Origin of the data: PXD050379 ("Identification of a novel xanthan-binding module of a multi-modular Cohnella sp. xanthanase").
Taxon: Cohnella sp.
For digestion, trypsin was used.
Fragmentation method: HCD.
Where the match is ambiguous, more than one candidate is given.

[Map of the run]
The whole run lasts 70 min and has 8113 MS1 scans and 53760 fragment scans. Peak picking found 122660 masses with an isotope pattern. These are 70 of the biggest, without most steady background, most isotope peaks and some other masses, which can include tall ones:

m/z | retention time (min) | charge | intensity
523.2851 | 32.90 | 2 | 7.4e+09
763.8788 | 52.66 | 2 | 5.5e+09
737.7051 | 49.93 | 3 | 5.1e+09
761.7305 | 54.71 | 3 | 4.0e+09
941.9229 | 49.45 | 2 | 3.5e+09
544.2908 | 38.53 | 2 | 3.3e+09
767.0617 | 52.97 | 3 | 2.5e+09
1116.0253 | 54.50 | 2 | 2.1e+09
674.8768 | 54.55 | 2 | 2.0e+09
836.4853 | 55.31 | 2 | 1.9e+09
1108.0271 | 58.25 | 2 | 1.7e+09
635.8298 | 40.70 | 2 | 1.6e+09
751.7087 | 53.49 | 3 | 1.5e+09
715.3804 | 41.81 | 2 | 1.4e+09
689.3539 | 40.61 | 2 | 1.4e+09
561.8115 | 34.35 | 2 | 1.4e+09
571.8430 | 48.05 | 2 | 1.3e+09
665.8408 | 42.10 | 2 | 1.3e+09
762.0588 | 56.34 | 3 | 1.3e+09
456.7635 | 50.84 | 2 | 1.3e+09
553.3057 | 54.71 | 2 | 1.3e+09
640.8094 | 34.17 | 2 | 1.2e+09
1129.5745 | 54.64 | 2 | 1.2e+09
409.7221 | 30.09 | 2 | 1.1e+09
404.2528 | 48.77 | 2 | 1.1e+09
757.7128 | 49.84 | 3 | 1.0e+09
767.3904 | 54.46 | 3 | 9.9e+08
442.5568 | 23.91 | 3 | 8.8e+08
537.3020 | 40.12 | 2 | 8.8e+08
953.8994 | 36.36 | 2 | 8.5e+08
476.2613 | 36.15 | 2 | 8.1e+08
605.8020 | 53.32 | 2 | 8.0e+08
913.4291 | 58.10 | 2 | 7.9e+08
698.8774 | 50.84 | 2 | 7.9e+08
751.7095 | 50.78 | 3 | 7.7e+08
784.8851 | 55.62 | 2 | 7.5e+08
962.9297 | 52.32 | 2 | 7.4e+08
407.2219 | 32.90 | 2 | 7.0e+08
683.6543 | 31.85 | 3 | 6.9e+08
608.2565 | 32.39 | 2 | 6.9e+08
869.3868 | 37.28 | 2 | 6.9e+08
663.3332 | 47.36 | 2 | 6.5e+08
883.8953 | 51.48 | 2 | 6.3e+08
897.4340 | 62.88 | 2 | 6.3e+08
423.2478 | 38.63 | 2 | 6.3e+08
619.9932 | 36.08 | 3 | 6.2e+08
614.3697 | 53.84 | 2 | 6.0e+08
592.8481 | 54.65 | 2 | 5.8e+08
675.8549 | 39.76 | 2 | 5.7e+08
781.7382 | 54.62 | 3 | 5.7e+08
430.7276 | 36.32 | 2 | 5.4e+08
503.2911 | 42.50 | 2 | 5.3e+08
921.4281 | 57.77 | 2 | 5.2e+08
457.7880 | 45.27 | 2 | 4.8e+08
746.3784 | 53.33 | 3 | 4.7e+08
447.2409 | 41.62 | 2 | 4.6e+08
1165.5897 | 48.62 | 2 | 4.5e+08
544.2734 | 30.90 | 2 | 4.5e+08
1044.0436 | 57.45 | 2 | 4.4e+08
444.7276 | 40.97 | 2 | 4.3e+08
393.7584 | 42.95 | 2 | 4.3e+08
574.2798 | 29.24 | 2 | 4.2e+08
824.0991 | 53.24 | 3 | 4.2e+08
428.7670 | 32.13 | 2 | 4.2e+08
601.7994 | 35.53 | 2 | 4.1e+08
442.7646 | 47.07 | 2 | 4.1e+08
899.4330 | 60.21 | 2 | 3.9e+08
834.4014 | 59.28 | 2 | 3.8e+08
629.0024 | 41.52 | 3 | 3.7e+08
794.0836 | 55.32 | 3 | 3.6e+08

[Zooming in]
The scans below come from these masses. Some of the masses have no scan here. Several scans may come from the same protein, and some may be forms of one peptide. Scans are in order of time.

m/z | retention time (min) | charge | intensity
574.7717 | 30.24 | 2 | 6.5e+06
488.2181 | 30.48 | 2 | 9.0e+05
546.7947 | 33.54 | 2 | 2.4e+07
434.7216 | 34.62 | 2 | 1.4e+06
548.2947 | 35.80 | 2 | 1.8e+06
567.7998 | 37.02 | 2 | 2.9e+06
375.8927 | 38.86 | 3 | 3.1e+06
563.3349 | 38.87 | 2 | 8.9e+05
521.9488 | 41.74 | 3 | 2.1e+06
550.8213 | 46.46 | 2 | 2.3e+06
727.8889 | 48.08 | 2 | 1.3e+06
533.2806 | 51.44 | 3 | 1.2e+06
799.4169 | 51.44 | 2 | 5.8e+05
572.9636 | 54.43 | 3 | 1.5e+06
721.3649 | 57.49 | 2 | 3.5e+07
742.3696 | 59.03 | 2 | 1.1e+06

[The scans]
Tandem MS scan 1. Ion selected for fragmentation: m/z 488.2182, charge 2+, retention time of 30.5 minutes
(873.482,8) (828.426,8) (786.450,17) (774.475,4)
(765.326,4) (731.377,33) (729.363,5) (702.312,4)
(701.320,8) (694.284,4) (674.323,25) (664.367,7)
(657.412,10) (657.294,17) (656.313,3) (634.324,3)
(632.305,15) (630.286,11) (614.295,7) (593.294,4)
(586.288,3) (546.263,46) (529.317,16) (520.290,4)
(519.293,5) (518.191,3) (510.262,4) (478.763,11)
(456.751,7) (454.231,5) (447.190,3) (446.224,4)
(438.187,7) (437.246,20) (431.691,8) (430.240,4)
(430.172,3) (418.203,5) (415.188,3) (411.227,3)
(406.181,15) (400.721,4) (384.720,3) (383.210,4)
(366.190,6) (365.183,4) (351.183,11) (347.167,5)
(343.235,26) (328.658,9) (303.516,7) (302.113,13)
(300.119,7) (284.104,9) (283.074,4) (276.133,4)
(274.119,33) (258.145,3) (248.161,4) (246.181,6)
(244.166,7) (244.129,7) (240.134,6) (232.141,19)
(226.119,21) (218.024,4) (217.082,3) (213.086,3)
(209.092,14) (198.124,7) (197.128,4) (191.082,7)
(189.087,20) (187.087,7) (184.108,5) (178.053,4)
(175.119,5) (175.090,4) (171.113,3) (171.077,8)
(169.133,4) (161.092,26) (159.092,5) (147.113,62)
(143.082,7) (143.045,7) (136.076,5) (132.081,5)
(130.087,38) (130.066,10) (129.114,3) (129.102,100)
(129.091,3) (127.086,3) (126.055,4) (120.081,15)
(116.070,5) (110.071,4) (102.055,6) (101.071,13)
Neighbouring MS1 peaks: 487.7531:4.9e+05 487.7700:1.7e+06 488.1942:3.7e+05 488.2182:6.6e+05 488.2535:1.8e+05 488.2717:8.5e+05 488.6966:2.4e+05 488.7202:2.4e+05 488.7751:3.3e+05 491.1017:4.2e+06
Hits: {"DWQGAADGR": "99%"}
From: 5-methylthioadenosine/S-adenosylhomocysteine deaminase (mtaD, A0ABT6TFB0, Cohnella hashimotonis)
Fragment annotation: y1 = 175.119 | y2 = 232.141 | y3 = 347.167 | y4 = 418.203 | y6 = 546.263 | y7 = 674.323 | b2 = 302.113 | b3 = 430.172 | y7-H2O = 656.313 | y7-NH3 = 657.294 | y7-H2O++ = 328.658 | b2-H2O = 284.104 | a2 = 274.119 | Q immonium = 101.071 | R immonium = 129.114 | W immonium = 159.092

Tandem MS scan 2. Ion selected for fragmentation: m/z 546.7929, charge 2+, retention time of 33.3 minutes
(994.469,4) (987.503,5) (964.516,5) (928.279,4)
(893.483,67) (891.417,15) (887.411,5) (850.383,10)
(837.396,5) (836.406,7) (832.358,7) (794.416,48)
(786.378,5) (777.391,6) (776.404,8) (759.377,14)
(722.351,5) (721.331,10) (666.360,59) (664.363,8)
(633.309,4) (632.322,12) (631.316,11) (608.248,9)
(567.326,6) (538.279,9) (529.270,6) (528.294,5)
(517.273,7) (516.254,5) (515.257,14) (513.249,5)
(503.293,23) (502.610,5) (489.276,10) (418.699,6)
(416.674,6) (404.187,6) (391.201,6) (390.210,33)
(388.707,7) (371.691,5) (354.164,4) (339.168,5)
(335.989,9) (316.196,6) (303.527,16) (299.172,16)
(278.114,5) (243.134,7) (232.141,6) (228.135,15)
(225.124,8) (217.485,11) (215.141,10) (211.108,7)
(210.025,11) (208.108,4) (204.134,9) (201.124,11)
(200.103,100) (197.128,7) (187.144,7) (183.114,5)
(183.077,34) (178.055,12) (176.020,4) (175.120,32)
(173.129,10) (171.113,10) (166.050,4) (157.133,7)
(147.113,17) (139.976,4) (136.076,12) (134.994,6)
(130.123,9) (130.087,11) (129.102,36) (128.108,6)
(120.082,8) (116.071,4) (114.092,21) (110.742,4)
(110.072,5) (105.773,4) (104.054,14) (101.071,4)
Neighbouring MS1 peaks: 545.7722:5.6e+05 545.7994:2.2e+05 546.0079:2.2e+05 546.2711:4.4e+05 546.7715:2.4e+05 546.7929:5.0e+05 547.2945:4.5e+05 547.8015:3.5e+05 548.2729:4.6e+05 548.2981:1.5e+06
Hits: {"AQVQYIGTGR": "65%", "AQVQYLGTGR": "35%"}
From: Small ribosomal subunit protein uS9 (rpsI, A0ABT6TC78, Cohnella hashimotonis)
Fragment annotation for the first candidate: y1 = 175.120 | y2 = 232.141 | y4 = 390.210 | y5 = 503.293 | y6 = 666.360 | y7 = 794.416 | y8 = 893.483 | b2 = 200.103 | b3 = 299.172 | y7-H2O = 776.404 | y7-NH3 = 777.391 | y7-H2O++ = 388.707 | b2-NH3 = 183.077 | precursor-NH3++ = 538.279 | int. IG = 171.113 | int. QV = 228.135 | int. VQY = 391.201 | Q immonium = 101.071 | Y immonium = 136.076
Likely interfering peptide: VTMQNLNDR [z=2] - b2 = 201.124 | y3 = 404.187 | y4 = 517.273 | y5 = 631.316 | y6 = 759.377

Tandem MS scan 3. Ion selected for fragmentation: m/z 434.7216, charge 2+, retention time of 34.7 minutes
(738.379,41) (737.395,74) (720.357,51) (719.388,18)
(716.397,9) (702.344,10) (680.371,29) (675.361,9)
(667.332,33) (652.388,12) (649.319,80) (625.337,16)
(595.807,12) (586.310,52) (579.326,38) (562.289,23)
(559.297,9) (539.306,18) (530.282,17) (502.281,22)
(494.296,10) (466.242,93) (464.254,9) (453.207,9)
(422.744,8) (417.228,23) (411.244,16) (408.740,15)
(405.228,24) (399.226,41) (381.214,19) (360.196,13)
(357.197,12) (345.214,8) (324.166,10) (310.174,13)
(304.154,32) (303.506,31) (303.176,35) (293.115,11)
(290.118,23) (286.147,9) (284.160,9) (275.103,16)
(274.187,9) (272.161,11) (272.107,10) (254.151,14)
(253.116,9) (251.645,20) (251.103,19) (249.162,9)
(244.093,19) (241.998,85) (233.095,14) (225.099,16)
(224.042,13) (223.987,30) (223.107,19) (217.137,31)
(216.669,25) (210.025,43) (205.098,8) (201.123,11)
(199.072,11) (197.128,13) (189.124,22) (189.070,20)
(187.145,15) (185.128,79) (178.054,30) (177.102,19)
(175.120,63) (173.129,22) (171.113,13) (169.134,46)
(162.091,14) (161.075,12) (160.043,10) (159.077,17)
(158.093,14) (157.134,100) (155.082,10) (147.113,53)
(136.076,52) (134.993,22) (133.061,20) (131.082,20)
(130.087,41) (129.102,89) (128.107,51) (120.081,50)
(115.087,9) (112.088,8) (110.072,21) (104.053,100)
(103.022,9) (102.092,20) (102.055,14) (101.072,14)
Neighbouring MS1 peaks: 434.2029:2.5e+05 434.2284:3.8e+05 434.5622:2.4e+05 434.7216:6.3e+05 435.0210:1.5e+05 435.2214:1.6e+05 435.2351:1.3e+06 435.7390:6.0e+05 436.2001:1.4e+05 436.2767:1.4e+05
Hits: {"MGTLYGAR": "99%"}
From: 5-methylthioadenosine/S-adenosylhomocysteine deaminase (mtaD, A0ABT6TFB0, Cohnella hashimotonis)
Fragment annotation: y1 = 175.120 | y3 = 303.176 | y4 = 466.242 | y5 = 579.326 | y6 = 680.371 | y7 = 737.395 | b2 = 189.070 | b3 = 290.118 | y1-NH3 = 158.093 | y7-H2O = 719.388 | y7-H2O++ = 360.196 | b3-H2O = 272.107 | a2 = 161.075 | int. GTL-H2O = 254.151 | int. GTL = 272.161 | M immonium = 104.053 | R-NH3 immonium = 112.088 | Y immonium = 136.076

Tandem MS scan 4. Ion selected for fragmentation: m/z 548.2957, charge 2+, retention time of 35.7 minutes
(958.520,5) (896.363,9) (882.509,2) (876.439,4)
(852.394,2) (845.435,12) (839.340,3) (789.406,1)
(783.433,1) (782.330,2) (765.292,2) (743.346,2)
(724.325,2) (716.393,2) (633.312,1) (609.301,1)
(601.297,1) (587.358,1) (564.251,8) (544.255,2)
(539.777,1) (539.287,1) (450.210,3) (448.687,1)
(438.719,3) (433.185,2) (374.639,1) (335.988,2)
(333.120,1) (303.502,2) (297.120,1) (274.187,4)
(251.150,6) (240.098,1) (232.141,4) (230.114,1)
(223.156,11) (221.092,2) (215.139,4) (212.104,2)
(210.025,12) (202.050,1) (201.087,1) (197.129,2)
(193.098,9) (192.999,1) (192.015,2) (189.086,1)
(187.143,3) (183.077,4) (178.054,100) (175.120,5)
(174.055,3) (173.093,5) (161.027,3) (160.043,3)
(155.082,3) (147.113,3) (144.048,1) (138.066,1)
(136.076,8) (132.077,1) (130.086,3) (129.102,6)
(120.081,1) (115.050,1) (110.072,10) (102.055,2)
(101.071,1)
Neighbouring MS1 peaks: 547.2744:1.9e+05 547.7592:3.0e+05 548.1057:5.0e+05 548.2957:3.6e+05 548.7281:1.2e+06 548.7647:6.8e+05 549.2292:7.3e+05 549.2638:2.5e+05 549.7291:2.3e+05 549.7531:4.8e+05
Hits: {"HIEEALEVR": "99%"}
From: Ribosome assembly RNA-binding protein YhbY (yhbY, A0ABT6TIP7, Cohnella hashimotonis)
Fragment annotation: y1 = 175.120 | y2 = 274.187 | y6 = 716.393 | y7 = 845.435 | y8 = 958.520 | b2 = 251.150 | a2 = 223.156 | precursor-H2O++ = 539.287 | precursor-NH3++ = 539.777 | E immonium = 102.055 | H immonium = 110.072

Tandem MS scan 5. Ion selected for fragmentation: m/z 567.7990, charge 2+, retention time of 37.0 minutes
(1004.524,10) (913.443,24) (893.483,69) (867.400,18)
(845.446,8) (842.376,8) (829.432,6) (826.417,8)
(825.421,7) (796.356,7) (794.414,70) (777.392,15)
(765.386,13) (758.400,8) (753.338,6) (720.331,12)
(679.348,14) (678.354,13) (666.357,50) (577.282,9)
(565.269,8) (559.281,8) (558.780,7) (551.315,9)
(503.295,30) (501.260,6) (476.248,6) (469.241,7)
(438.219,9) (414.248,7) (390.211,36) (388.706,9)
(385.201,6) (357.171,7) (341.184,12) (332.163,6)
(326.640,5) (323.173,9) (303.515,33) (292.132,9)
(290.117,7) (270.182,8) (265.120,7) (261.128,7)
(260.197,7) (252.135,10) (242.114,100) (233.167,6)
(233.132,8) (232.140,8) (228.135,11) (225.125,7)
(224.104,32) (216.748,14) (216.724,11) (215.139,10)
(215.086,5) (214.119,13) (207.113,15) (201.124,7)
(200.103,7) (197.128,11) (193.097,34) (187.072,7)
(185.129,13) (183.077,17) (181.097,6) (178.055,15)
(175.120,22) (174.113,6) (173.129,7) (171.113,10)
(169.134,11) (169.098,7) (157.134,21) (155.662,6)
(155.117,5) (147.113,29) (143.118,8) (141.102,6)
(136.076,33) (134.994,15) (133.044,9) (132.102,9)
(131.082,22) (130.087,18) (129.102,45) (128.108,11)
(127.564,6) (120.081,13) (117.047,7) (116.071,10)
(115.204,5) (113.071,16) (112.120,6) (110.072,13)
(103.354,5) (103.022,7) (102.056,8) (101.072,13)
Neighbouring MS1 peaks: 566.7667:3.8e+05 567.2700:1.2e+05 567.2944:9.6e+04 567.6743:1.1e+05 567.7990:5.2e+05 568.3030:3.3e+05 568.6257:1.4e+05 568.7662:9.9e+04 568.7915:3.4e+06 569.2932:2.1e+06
Hits: {"(ac)-AQVQYIGTGR": "65%", "(ac)-AQVQYLGTGR": "35%"}
From: Small ribosomal subunit protein uS9 (rpsI, A0ABT6TC78, Cohnella hashimotonis)
Fragment annotation for the first candidate: y1 = 175.120 | y2 = 232.140 | y4 = 390.211 | y5 = 503.295 | y6 = 666.357 | y7 = 794.414 | y8 = 893.483 | b2 = 242.114 | b3 = 341.184 | b4 = 469.241 | y7-NH3 = 777.392 | y7-H2O++ = 388.706 | y9-NH3 = 1004.524 | b2-H2O = 224.104 | b3-H2O = 323.173 | a2 = 214.119 | precursor-NH3++ = 559.281 | Q immonium = 101.072 | Y immonium = 136.076

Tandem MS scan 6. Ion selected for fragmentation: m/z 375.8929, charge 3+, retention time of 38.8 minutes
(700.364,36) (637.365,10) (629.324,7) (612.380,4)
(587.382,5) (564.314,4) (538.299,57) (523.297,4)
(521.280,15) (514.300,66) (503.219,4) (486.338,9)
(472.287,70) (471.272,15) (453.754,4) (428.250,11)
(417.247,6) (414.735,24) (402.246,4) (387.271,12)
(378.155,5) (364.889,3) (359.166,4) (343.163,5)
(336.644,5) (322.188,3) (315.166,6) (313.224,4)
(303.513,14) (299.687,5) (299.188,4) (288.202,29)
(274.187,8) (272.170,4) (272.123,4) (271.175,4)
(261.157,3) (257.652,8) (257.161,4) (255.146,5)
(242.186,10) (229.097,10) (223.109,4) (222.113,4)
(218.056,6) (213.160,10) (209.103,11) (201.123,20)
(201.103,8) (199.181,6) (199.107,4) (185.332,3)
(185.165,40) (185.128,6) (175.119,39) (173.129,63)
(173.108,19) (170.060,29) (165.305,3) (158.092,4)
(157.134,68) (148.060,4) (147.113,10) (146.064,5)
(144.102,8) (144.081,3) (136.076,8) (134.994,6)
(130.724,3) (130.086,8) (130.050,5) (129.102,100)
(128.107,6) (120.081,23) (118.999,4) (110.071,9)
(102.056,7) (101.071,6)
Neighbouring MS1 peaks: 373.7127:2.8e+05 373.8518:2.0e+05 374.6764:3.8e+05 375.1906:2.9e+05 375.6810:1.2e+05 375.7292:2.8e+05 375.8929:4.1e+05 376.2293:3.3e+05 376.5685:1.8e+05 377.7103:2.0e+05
Hits: {"ALLKADPELR": "99%"}
From: Small ribosomal subunit protein uS9 (rpsI, A0ABT6TC78, Cohnella hashimotonis)
Fragment annotation: y1 = 175.119 | y2 = 288.202 | y3 = 417.247 | y4 = 514.300 | y4++ = 257.652 | y5 = 629.324 | y5++ = 315.166 | y6 = 700.364 | y7++ = 414.735 | y8++ = 471.272 | b2 = 185.128 | b6 = 612.380 | y1-NH3 = 158.092 | y2-NH3 = 271.175 | a2 = 157.134 | int. LKA = 313.224 | int. LKAD = 428.250 | E immonium = 102.056

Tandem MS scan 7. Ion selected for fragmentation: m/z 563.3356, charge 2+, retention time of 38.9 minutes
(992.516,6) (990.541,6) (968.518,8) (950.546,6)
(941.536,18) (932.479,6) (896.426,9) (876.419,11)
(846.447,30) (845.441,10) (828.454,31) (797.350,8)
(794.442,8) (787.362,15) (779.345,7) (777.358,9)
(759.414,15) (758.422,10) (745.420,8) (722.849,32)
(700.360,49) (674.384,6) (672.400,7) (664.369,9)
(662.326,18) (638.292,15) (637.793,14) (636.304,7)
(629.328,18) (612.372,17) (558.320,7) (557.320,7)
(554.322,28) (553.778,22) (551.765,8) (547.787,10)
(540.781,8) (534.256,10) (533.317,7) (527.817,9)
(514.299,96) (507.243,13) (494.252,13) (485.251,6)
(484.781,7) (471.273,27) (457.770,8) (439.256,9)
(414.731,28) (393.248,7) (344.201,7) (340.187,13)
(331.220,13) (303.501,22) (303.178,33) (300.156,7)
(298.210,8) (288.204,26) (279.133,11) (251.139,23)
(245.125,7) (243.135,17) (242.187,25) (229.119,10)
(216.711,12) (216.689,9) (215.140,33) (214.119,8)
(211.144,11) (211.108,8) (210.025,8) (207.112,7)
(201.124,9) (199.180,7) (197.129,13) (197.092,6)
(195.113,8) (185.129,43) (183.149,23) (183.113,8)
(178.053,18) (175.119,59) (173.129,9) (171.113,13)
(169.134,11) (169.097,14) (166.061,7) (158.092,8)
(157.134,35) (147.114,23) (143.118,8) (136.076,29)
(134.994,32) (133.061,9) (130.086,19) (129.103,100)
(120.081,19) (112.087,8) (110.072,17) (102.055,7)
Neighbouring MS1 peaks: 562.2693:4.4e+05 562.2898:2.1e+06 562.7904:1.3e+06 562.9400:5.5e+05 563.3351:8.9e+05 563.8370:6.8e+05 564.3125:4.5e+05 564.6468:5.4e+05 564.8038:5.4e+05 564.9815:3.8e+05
Same neutral mass as scan 6, in a different charge state and at about the same time. The peaks in common include that scan's b6, y1, y2, y4, y5, y6, y7++ and y8++.
Hits: {"ALLKADPELR": "99%"}
From: Small ribosomal subunit protein uS9 (rpsI, A0ABT6TC78, Cohnella hashimotonis)
Fragment annotation: y1 = 175.119 | y2 = 288.204 | y4 = 514.299 | y5 = 629.328 | y6 = 700.360 | y7 = 828.454 | y7++ = 414.731 | y8 = 941.536 | y8++ = 471.273 | y9++ = 527.817 | b2 = 185.129 | b3 = 298.210 | b6 = 612.372 | y1-NH3 = 158.092 | a2 = 157.134 | precursor-H2O++ = 554.322 | int. PEL = 340.187 | E immonium = 102.055 | R-NH3 immonium = 112.087

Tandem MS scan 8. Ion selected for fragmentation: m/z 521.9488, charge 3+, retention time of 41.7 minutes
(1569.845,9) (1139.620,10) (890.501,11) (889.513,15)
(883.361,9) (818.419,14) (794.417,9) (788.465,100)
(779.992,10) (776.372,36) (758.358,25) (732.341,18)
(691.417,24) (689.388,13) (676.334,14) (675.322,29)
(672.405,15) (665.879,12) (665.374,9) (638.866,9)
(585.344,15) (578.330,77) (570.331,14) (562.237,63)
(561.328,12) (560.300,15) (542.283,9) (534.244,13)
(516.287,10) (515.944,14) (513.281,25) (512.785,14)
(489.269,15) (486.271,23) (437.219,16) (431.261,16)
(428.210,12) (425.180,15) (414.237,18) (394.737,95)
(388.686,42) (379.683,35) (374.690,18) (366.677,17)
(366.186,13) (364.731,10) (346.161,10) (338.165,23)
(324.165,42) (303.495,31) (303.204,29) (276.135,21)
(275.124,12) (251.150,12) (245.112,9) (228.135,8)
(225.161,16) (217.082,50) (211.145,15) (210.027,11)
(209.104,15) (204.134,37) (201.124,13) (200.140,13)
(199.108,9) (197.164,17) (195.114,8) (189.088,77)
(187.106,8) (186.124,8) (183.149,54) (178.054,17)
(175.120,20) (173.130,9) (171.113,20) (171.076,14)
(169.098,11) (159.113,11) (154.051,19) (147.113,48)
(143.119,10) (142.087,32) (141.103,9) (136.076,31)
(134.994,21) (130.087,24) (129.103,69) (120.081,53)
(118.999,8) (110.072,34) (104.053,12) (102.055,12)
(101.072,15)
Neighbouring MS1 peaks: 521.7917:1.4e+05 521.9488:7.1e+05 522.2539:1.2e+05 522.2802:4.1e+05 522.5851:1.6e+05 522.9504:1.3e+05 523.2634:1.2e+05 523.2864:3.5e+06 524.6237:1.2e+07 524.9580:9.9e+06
Hits: {"SEAHHLTPIFQVGK": "99%"}
From: Ribosome assembly RNA-binding protein YhbY (yhbY, A0ABT6TIP7, Cohnella hashimotonis)
Fragment annotation: y1 = 147.113 | y2 = 204.134 | y3 = 303.204 | y4 = 431.261 | y5 = 578.330 | y6 = 691.417 | y7 = 788.465 | y7++ = 394.737 | y8 = 889.513 | y10++ = 570.331 | y11++ = 638.866 | b2 = 217.082 | b4 = 425.180 | b5 = 562.237 | b6 = 675.322 | b6++ = 338.165 | b7 = 776.372 | b7++ = 388.686 | b8++ = 437.219 | y1-H2O = 129.103 | y1-NH3 = 130.087 | y2-H2O = 186.124 | y2-NH3 = 187.106 | y4-NH3 = 414.237 | y10-H2O++ = 561.328 | y12-H2O++ = 665.374 | b7-H2O = 758.358 | b7-H2O++ = 379.683 | b8-H2O++ = 428.210 | a2 = 189.088 | a5 = 534.244 | precursor-H2O+++ = 515.944 | int. TP-CO = 171.113 | int. PI-CO = 183.149 | int. TP = 199.108 | int. QV-CO = 200.140 | int. AH = 209.104 | int. PI = 211.145 | int. QV = 228.135 | int. HL = 251.150 | int. HH = 275.124 | int. FQ = 276.135 | int. AHH = 346.161 | int. PIFQ = 486.271 | int. PIFQV = 585.344 | Q immonium = 101.072 | E immonium = 102.055 | H immonium = 110.072 | F immonium = 120.081 | y12-H2O++ iso1 = 665.879

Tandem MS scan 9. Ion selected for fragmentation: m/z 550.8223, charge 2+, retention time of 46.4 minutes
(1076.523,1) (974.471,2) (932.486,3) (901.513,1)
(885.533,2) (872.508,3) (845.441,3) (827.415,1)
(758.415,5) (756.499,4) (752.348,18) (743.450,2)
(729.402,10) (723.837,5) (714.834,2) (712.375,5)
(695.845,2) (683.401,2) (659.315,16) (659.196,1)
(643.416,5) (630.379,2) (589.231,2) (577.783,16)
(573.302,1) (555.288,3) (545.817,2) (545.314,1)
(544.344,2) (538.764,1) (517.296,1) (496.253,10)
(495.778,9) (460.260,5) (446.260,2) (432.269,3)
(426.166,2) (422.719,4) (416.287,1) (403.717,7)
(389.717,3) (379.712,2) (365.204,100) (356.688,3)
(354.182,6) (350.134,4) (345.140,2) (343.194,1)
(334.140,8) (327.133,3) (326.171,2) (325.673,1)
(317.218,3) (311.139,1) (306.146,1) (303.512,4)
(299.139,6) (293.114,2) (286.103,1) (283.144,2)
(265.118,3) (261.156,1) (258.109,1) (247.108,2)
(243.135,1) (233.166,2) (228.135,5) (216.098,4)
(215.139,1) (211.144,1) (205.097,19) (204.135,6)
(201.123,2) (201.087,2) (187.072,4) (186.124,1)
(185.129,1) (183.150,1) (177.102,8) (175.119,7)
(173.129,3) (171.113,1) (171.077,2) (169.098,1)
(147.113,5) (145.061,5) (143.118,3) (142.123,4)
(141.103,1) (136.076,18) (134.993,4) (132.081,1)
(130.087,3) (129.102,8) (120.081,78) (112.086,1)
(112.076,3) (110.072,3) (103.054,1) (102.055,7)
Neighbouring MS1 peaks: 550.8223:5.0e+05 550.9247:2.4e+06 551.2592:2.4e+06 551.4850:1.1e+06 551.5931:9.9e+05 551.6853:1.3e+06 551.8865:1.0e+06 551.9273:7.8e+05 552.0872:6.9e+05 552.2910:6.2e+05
Hits: {"SGAELVQVIGK": "90%"}
From: Ribosome assembly RNA-binding protein YhbY (yhbY, A0ABT6TIP7, Cohnella hashimotonis)
Fragment annotation: y1 = 147.113 | y2 = 204.135 | y3 = 317.218 | y4 = 416.287 | y5 = 544.344 | y6 = 643.416 | y7 = 756.499 | y8 = 885.533 | b2 = 145.061 | b3 = 216.098 | b4 = 345.140 | y1-H2O = 129.102 | y1-NH3 = 130.087 | y2-H2O = 186.124 | b4-H2O = 327.133 | E immonium = 102.055

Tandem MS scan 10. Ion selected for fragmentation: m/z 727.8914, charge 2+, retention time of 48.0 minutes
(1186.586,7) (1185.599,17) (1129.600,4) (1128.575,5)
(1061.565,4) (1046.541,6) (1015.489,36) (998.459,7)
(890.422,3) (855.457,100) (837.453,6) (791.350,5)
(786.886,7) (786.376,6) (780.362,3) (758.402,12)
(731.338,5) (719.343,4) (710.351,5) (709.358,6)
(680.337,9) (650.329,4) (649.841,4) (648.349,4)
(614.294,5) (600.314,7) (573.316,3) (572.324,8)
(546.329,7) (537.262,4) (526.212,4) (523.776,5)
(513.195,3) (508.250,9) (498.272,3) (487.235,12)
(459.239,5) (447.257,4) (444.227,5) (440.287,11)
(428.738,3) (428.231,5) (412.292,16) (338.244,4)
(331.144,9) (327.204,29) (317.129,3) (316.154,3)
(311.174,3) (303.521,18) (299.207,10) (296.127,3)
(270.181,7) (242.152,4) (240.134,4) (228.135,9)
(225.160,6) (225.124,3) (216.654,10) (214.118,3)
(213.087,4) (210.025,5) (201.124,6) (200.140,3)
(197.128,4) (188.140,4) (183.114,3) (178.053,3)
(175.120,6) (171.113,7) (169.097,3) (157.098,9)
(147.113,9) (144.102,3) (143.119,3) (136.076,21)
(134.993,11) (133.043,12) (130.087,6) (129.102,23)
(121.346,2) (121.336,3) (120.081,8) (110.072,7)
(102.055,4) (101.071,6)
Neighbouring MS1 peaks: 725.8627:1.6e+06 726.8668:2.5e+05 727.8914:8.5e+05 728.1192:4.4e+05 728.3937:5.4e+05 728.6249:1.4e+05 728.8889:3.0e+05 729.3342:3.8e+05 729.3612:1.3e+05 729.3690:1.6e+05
Hits: {"GVIGLC(cam)PPDVQTAK": "99%"}
From: 5-methylthioadenosine/S-adenosylhomocysteine deaminase (mtaD, A0ABT6TFB0, Cohnella hashimotonis)
Fragment annotation: y1 = 147.113 | y4 = 447.257 | y5 = 546.329 | y7 = 758.402 | y8 = 855.457 | y8++ = 428.231 | y9 = 1015.489 | y9++ = 508.250 | y10 = 1128.575 | y11 = 1185.599 | y12++ = 649.841 | b2 = 157.098 | b3 = 270.181 | b4 = 327.204 | b5 = 440.287 | b6 = 600.314 | y1-NH3 = 130.087 | y2-H2O = 200.140 | y2-NH3 = 201.124 | y8-H2O = 837.453 | y9-NH3 = 998.459 | a2 = 129.102 | a4 = 299.207 | a5 = 412.292 | a6 = 572.324 | int. IG-CO = 143.119 | int. IG = 171.113 | int. PD = 213.087 | int. VQ = 228.135 | int. GLC(cam) = 331.144 | int. IGLC(cam) = 444.227 | Q immonium = 101.071 | C(cam) immonium = 133.043

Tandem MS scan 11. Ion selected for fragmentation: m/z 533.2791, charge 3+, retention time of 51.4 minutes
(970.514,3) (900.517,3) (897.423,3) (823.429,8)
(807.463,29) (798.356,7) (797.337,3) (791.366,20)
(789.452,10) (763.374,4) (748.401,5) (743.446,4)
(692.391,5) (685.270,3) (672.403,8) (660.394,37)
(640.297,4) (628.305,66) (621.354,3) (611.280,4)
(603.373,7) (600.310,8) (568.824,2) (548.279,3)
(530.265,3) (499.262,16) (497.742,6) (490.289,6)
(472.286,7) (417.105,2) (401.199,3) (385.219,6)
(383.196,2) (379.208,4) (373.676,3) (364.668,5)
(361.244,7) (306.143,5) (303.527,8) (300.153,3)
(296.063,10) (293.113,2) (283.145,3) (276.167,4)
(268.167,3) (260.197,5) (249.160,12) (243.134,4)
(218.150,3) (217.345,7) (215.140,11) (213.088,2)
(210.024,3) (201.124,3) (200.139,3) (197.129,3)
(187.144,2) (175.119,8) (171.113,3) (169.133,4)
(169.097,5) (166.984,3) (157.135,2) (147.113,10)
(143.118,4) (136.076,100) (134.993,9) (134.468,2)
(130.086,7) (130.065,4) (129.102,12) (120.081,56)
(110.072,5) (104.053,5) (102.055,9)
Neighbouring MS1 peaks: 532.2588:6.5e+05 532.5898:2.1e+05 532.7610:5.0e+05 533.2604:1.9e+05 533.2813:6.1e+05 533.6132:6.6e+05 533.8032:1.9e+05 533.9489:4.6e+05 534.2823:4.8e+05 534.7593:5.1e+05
Hits: {"RDINEYFGLETLK": "99%"}
From: Small ribosomal subunit protein uS9 (rpsI, A0ABT6TC78, Cohnella hashimotonis)
Fragment annotation: y1 = 147.113 | y2 = 260.197 | y3 = 361.244 | y4 = 490.289 | y5 = 603.373 | y6 = 660.394 | y7 = 807.463 | y8 = 970.514 | b3 = 385.219 | b4 = 499.262 | b5 = 628.305 | b6 = 791.366 | y1-H2O = 129.102 | y1-NH3 = 130.086 | y7-H2O = 789.452 | b5-NH3 = 611.280 | b5-NH3++ = 306.143 | a5 = 600.310 | a6 = 763.374 | int. GL-CO = 143.118 | int. GL = 171.113 | int. TL-CO = 187.144 | int. TL-H2O = 197.129 | int. TL = 215.140 | int. LE = 243.134 | int. EY = 293.113 | int. GLE = 300.153 | E immonium = 102.055 | F immonium = 120.081 | Y immonium = 136.076

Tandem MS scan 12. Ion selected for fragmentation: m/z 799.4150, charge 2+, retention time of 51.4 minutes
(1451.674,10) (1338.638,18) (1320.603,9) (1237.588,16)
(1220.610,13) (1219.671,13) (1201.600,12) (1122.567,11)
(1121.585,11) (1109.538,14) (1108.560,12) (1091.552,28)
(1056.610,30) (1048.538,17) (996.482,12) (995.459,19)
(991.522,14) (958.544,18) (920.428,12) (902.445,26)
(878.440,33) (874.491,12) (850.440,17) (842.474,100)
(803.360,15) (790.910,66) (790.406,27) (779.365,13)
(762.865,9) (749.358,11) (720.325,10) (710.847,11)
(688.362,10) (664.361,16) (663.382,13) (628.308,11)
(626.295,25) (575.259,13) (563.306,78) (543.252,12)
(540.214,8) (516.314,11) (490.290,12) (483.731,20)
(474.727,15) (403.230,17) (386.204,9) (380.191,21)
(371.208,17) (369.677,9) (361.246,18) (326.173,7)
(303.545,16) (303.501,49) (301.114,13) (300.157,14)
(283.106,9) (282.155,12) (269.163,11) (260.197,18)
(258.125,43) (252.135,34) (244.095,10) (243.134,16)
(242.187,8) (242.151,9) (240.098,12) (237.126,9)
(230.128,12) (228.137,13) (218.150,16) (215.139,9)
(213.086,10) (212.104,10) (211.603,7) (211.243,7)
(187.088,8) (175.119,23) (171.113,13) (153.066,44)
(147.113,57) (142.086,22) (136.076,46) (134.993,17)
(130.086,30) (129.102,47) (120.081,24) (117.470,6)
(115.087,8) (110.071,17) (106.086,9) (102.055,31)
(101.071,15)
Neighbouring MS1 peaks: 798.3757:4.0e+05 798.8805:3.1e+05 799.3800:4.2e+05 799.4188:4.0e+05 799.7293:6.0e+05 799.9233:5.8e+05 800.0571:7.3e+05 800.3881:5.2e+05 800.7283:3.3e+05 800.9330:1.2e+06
The same neutral mass as scan 11, at another charge and at about the same time. Recurring here: scan 11's b5, y1, y2, y3 and y4.
Hits: {"RDINEYFGLETLK": "99%"}
From: Small ribosomal subunit protein uS9 (rpsI, A0ABT6TC78, Cohnella hashimotonis)
Fragment annotation: y1 = 147.113 | y2 = 260.197 | y3 = 361.246 | y4 = 490.290 | b5 = 628.308 | b8 = 995.459 | b9 = 1108.560 | b10 = 1237.588 | b11 = 1338.638 | y1-H2O = 129.102 | y1-NH3 = 130.086 | y2-H2O = 242.187 | b7-H2O = 920.428 | precursor-H2O++ = 790.406 | precursor-NH3++ = 790.910 | int. GLE = 300.157 | E immonium = 102.055 | F immonium = 120.081 | Y immonium = 136.076

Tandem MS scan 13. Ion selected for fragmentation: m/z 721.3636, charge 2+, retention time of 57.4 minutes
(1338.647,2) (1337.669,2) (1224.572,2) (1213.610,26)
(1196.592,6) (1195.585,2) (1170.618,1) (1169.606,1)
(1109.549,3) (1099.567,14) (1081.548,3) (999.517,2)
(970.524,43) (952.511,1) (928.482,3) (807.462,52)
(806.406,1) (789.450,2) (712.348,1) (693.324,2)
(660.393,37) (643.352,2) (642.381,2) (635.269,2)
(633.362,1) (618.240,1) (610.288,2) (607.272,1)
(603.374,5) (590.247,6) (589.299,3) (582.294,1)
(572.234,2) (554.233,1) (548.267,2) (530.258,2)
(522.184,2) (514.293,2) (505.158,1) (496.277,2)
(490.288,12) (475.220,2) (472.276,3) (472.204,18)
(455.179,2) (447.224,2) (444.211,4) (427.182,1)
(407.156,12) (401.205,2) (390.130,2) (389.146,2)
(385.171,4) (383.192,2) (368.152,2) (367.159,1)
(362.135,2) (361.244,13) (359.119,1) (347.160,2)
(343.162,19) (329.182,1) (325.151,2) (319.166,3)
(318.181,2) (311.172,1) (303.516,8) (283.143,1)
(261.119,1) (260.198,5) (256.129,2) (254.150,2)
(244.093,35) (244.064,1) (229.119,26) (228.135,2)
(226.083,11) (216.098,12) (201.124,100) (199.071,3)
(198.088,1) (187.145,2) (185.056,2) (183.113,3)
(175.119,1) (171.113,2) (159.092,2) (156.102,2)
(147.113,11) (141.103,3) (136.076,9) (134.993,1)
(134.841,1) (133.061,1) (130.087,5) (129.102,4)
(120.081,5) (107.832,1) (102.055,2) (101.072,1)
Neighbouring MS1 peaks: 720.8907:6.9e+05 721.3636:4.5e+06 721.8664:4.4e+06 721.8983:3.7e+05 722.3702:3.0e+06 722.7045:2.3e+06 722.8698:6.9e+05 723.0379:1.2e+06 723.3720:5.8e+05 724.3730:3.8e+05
Relative to scan 12, this peptide measures about 156.10 Da lighter. The peaks in common include that scan's y1, y2, y3 and y4. Shifted by that mass: that scan's b5 to 472.204 (b4 here).
Hits: {"DINEYFGLETLK": "99%"}
From: Small ribosomal subunit protein uS9 (rpsI, A0ABT6TC78, Cohnella hashimotonis)
Fragment annotation: y1 = 147.113 | y2 = 260.198 | y3 = 361.244 | y4 = 490.288 | y5 = 603.374 | y6 = 660.393 | y7 = 807.462 | y8 = 970.524 | y9 = 1099.567 | y10 = 1213.610 | b2 = 229.119 | b3 = 343.162 | b4 = 472.204 | b5 = 635.269 | y1-H2O = 129.102 | y1-NH3 = 130.087 | y4-H2O = 472.276 | y6-H2O = 642.381 | y7-H2O = 789.450 | y8-H2O = 952.511 | y9-H2O = 1081.548 | y10-NH3 = 1196.592 | b3-H2O = 325.151 | b4-NH3 = 455.179 | b5-NH3 = 618.240 | a2 = 201.124 | a4 = 444.211 | a5 = 607.272 | int. GL = 171.113 | int. NE-CO = 216.098 | int. NE-H2O = 226.083 | int. IN = 228.135 | int. NE = 244.093 | int. FGL = 318.181 | int. NEY-H2O = 389.146 | int. GLET = 401.205 | int. NEY = 407.156 | int. FGLE = 447.224 | E immonium = 102.055 | F immonium = 120.081 | Y immonium = 136.076

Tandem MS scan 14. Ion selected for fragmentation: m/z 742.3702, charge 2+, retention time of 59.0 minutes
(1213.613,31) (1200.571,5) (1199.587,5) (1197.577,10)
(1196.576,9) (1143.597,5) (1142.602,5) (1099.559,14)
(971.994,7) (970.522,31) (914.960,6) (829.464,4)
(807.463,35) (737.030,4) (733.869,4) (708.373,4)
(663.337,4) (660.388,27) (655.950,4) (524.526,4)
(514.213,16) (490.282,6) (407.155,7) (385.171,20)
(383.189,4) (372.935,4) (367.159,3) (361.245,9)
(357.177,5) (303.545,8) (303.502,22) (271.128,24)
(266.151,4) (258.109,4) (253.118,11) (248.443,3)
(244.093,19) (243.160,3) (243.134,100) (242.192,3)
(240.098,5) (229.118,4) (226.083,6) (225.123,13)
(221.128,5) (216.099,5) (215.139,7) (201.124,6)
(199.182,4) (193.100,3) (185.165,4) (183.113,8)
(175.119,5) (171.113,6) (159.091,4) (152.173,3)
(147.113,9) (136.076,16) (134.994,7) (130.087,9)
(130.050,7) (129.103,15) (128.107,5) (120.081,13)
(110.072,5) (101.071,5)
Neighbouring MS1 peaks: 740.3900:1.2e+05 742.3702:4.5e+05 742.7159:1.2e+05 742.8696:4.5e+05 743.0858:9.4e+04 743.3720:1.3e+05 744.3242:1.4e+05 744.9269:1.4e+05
Compared with scan 13, the neutral mass is about 42.01 Da heavier. Shared peaks include scan 13's y1, y3, y4, y6, y7, y8, y9 and y10. Shifted by that mass: scan 13's b2 to 271.128, b3 to 385.171, b4 to 514.213.
Hits: {"(ac)-DINEYFGLETLK": "80%"}
From: Small ribosomal subunit protein uS9 (rpsI, A0ABT6TC78, Cohnella hashimotonis), if the peptide is right
Fragment annotation: y1 = 147.113 | y3 = 361.245 | y4 = 490.282 | y6 = 660.388 | y7 = 807.463 | y8 = 970.522 | y9 = 1099.559 | y10 = 1213.613 | b2 = 271.128 | b3 = 385.171 | b4 = 514.213 | y1-H2O = 129.103 | y1-NH3 = 130.087 | y10-NH3 = 1196.576 | b2-H2O = 253.118 | b3-H2O = 367.159 | a1 = 130.050 | a2 = 243.134 | a3 = 357.177 | precursor-NH3++ = 733.869 | int. GL = 171.113 | int. TL = 215.139 | int. NE-CO = 216.099 | int. NE-H2O = 226.083 | int. NE = 244.093 | int. NEY = 407.155 | F immonium = 120.081 | Y immonium = 136.076 | y10-NH3 iso1 = 1197.577

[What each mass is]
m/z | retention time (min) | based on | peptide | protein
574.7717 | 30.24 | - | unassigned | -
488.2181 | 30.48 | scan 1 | DWQGAADGR | mtaD
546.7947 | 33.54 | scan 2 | AQVQYIGTGR (I or L uncertain) | rpsI
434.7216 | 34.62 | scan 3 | MGTLYGAR | mtaD
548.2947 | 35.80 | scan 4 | HIEEALEVR | yhbY
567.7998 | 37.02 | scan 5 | (ac)-AQVQYIGTGR (I or L uncertain) | rpsI
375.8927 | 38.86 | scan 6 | ALLKADPELR | rpsI
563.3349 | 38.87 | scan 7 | ALLKADPELR | rpsI
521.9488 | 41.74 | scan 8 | SEAHHLTPIFQVGK | yhbY
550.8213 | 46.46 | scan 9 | SGAELVQVIGK | yhbY
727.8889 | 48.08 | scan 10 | GVIGLC(cam)PPDVQTAK | mtaD
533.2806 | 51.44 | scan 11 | RDINEYFGLETLK | rpsI
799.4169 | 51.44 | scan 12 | RDINEYFGLETLK | rpsI
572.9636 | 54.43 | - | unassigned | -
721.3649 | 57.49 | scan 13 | DINEYFGLETLK | rpsI
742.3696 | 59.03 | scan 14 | (ac)-DINEYFGLETLK (uncertain) | rpsI, if the peptide is right

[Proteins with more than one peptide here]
- Scans 1, 3 and 10: 3 peptides of 5-methylthioadenosine/S-adenosylhomocysteine deaminase (mtaD, A0ABT6TFB0, Cohnella hashimotonis). These scans cover residues 149-162, 172-180 and 342-349 of its 434 residues.
- Scans 2, 5, 6, 7, 11, 12 and 13: 4 peptides of Small ribosomal subunit protein uS9 (rpsI, A0ABT6TC78, Cohnella hashimotonis). These scans cover residues 2-11, 33-45 and 86-95 of its 130 residues. Scan 14 may belong here too.
- Scans 4, 8 and 9: 3 peptides of Ribosome assembly RNA-binding protein YhbY (yhbY, A0ABT6TIP7, Cohnella hashimotonis). These scans cover residues 12-25, 35-43 and 69-79 of its 96 residues.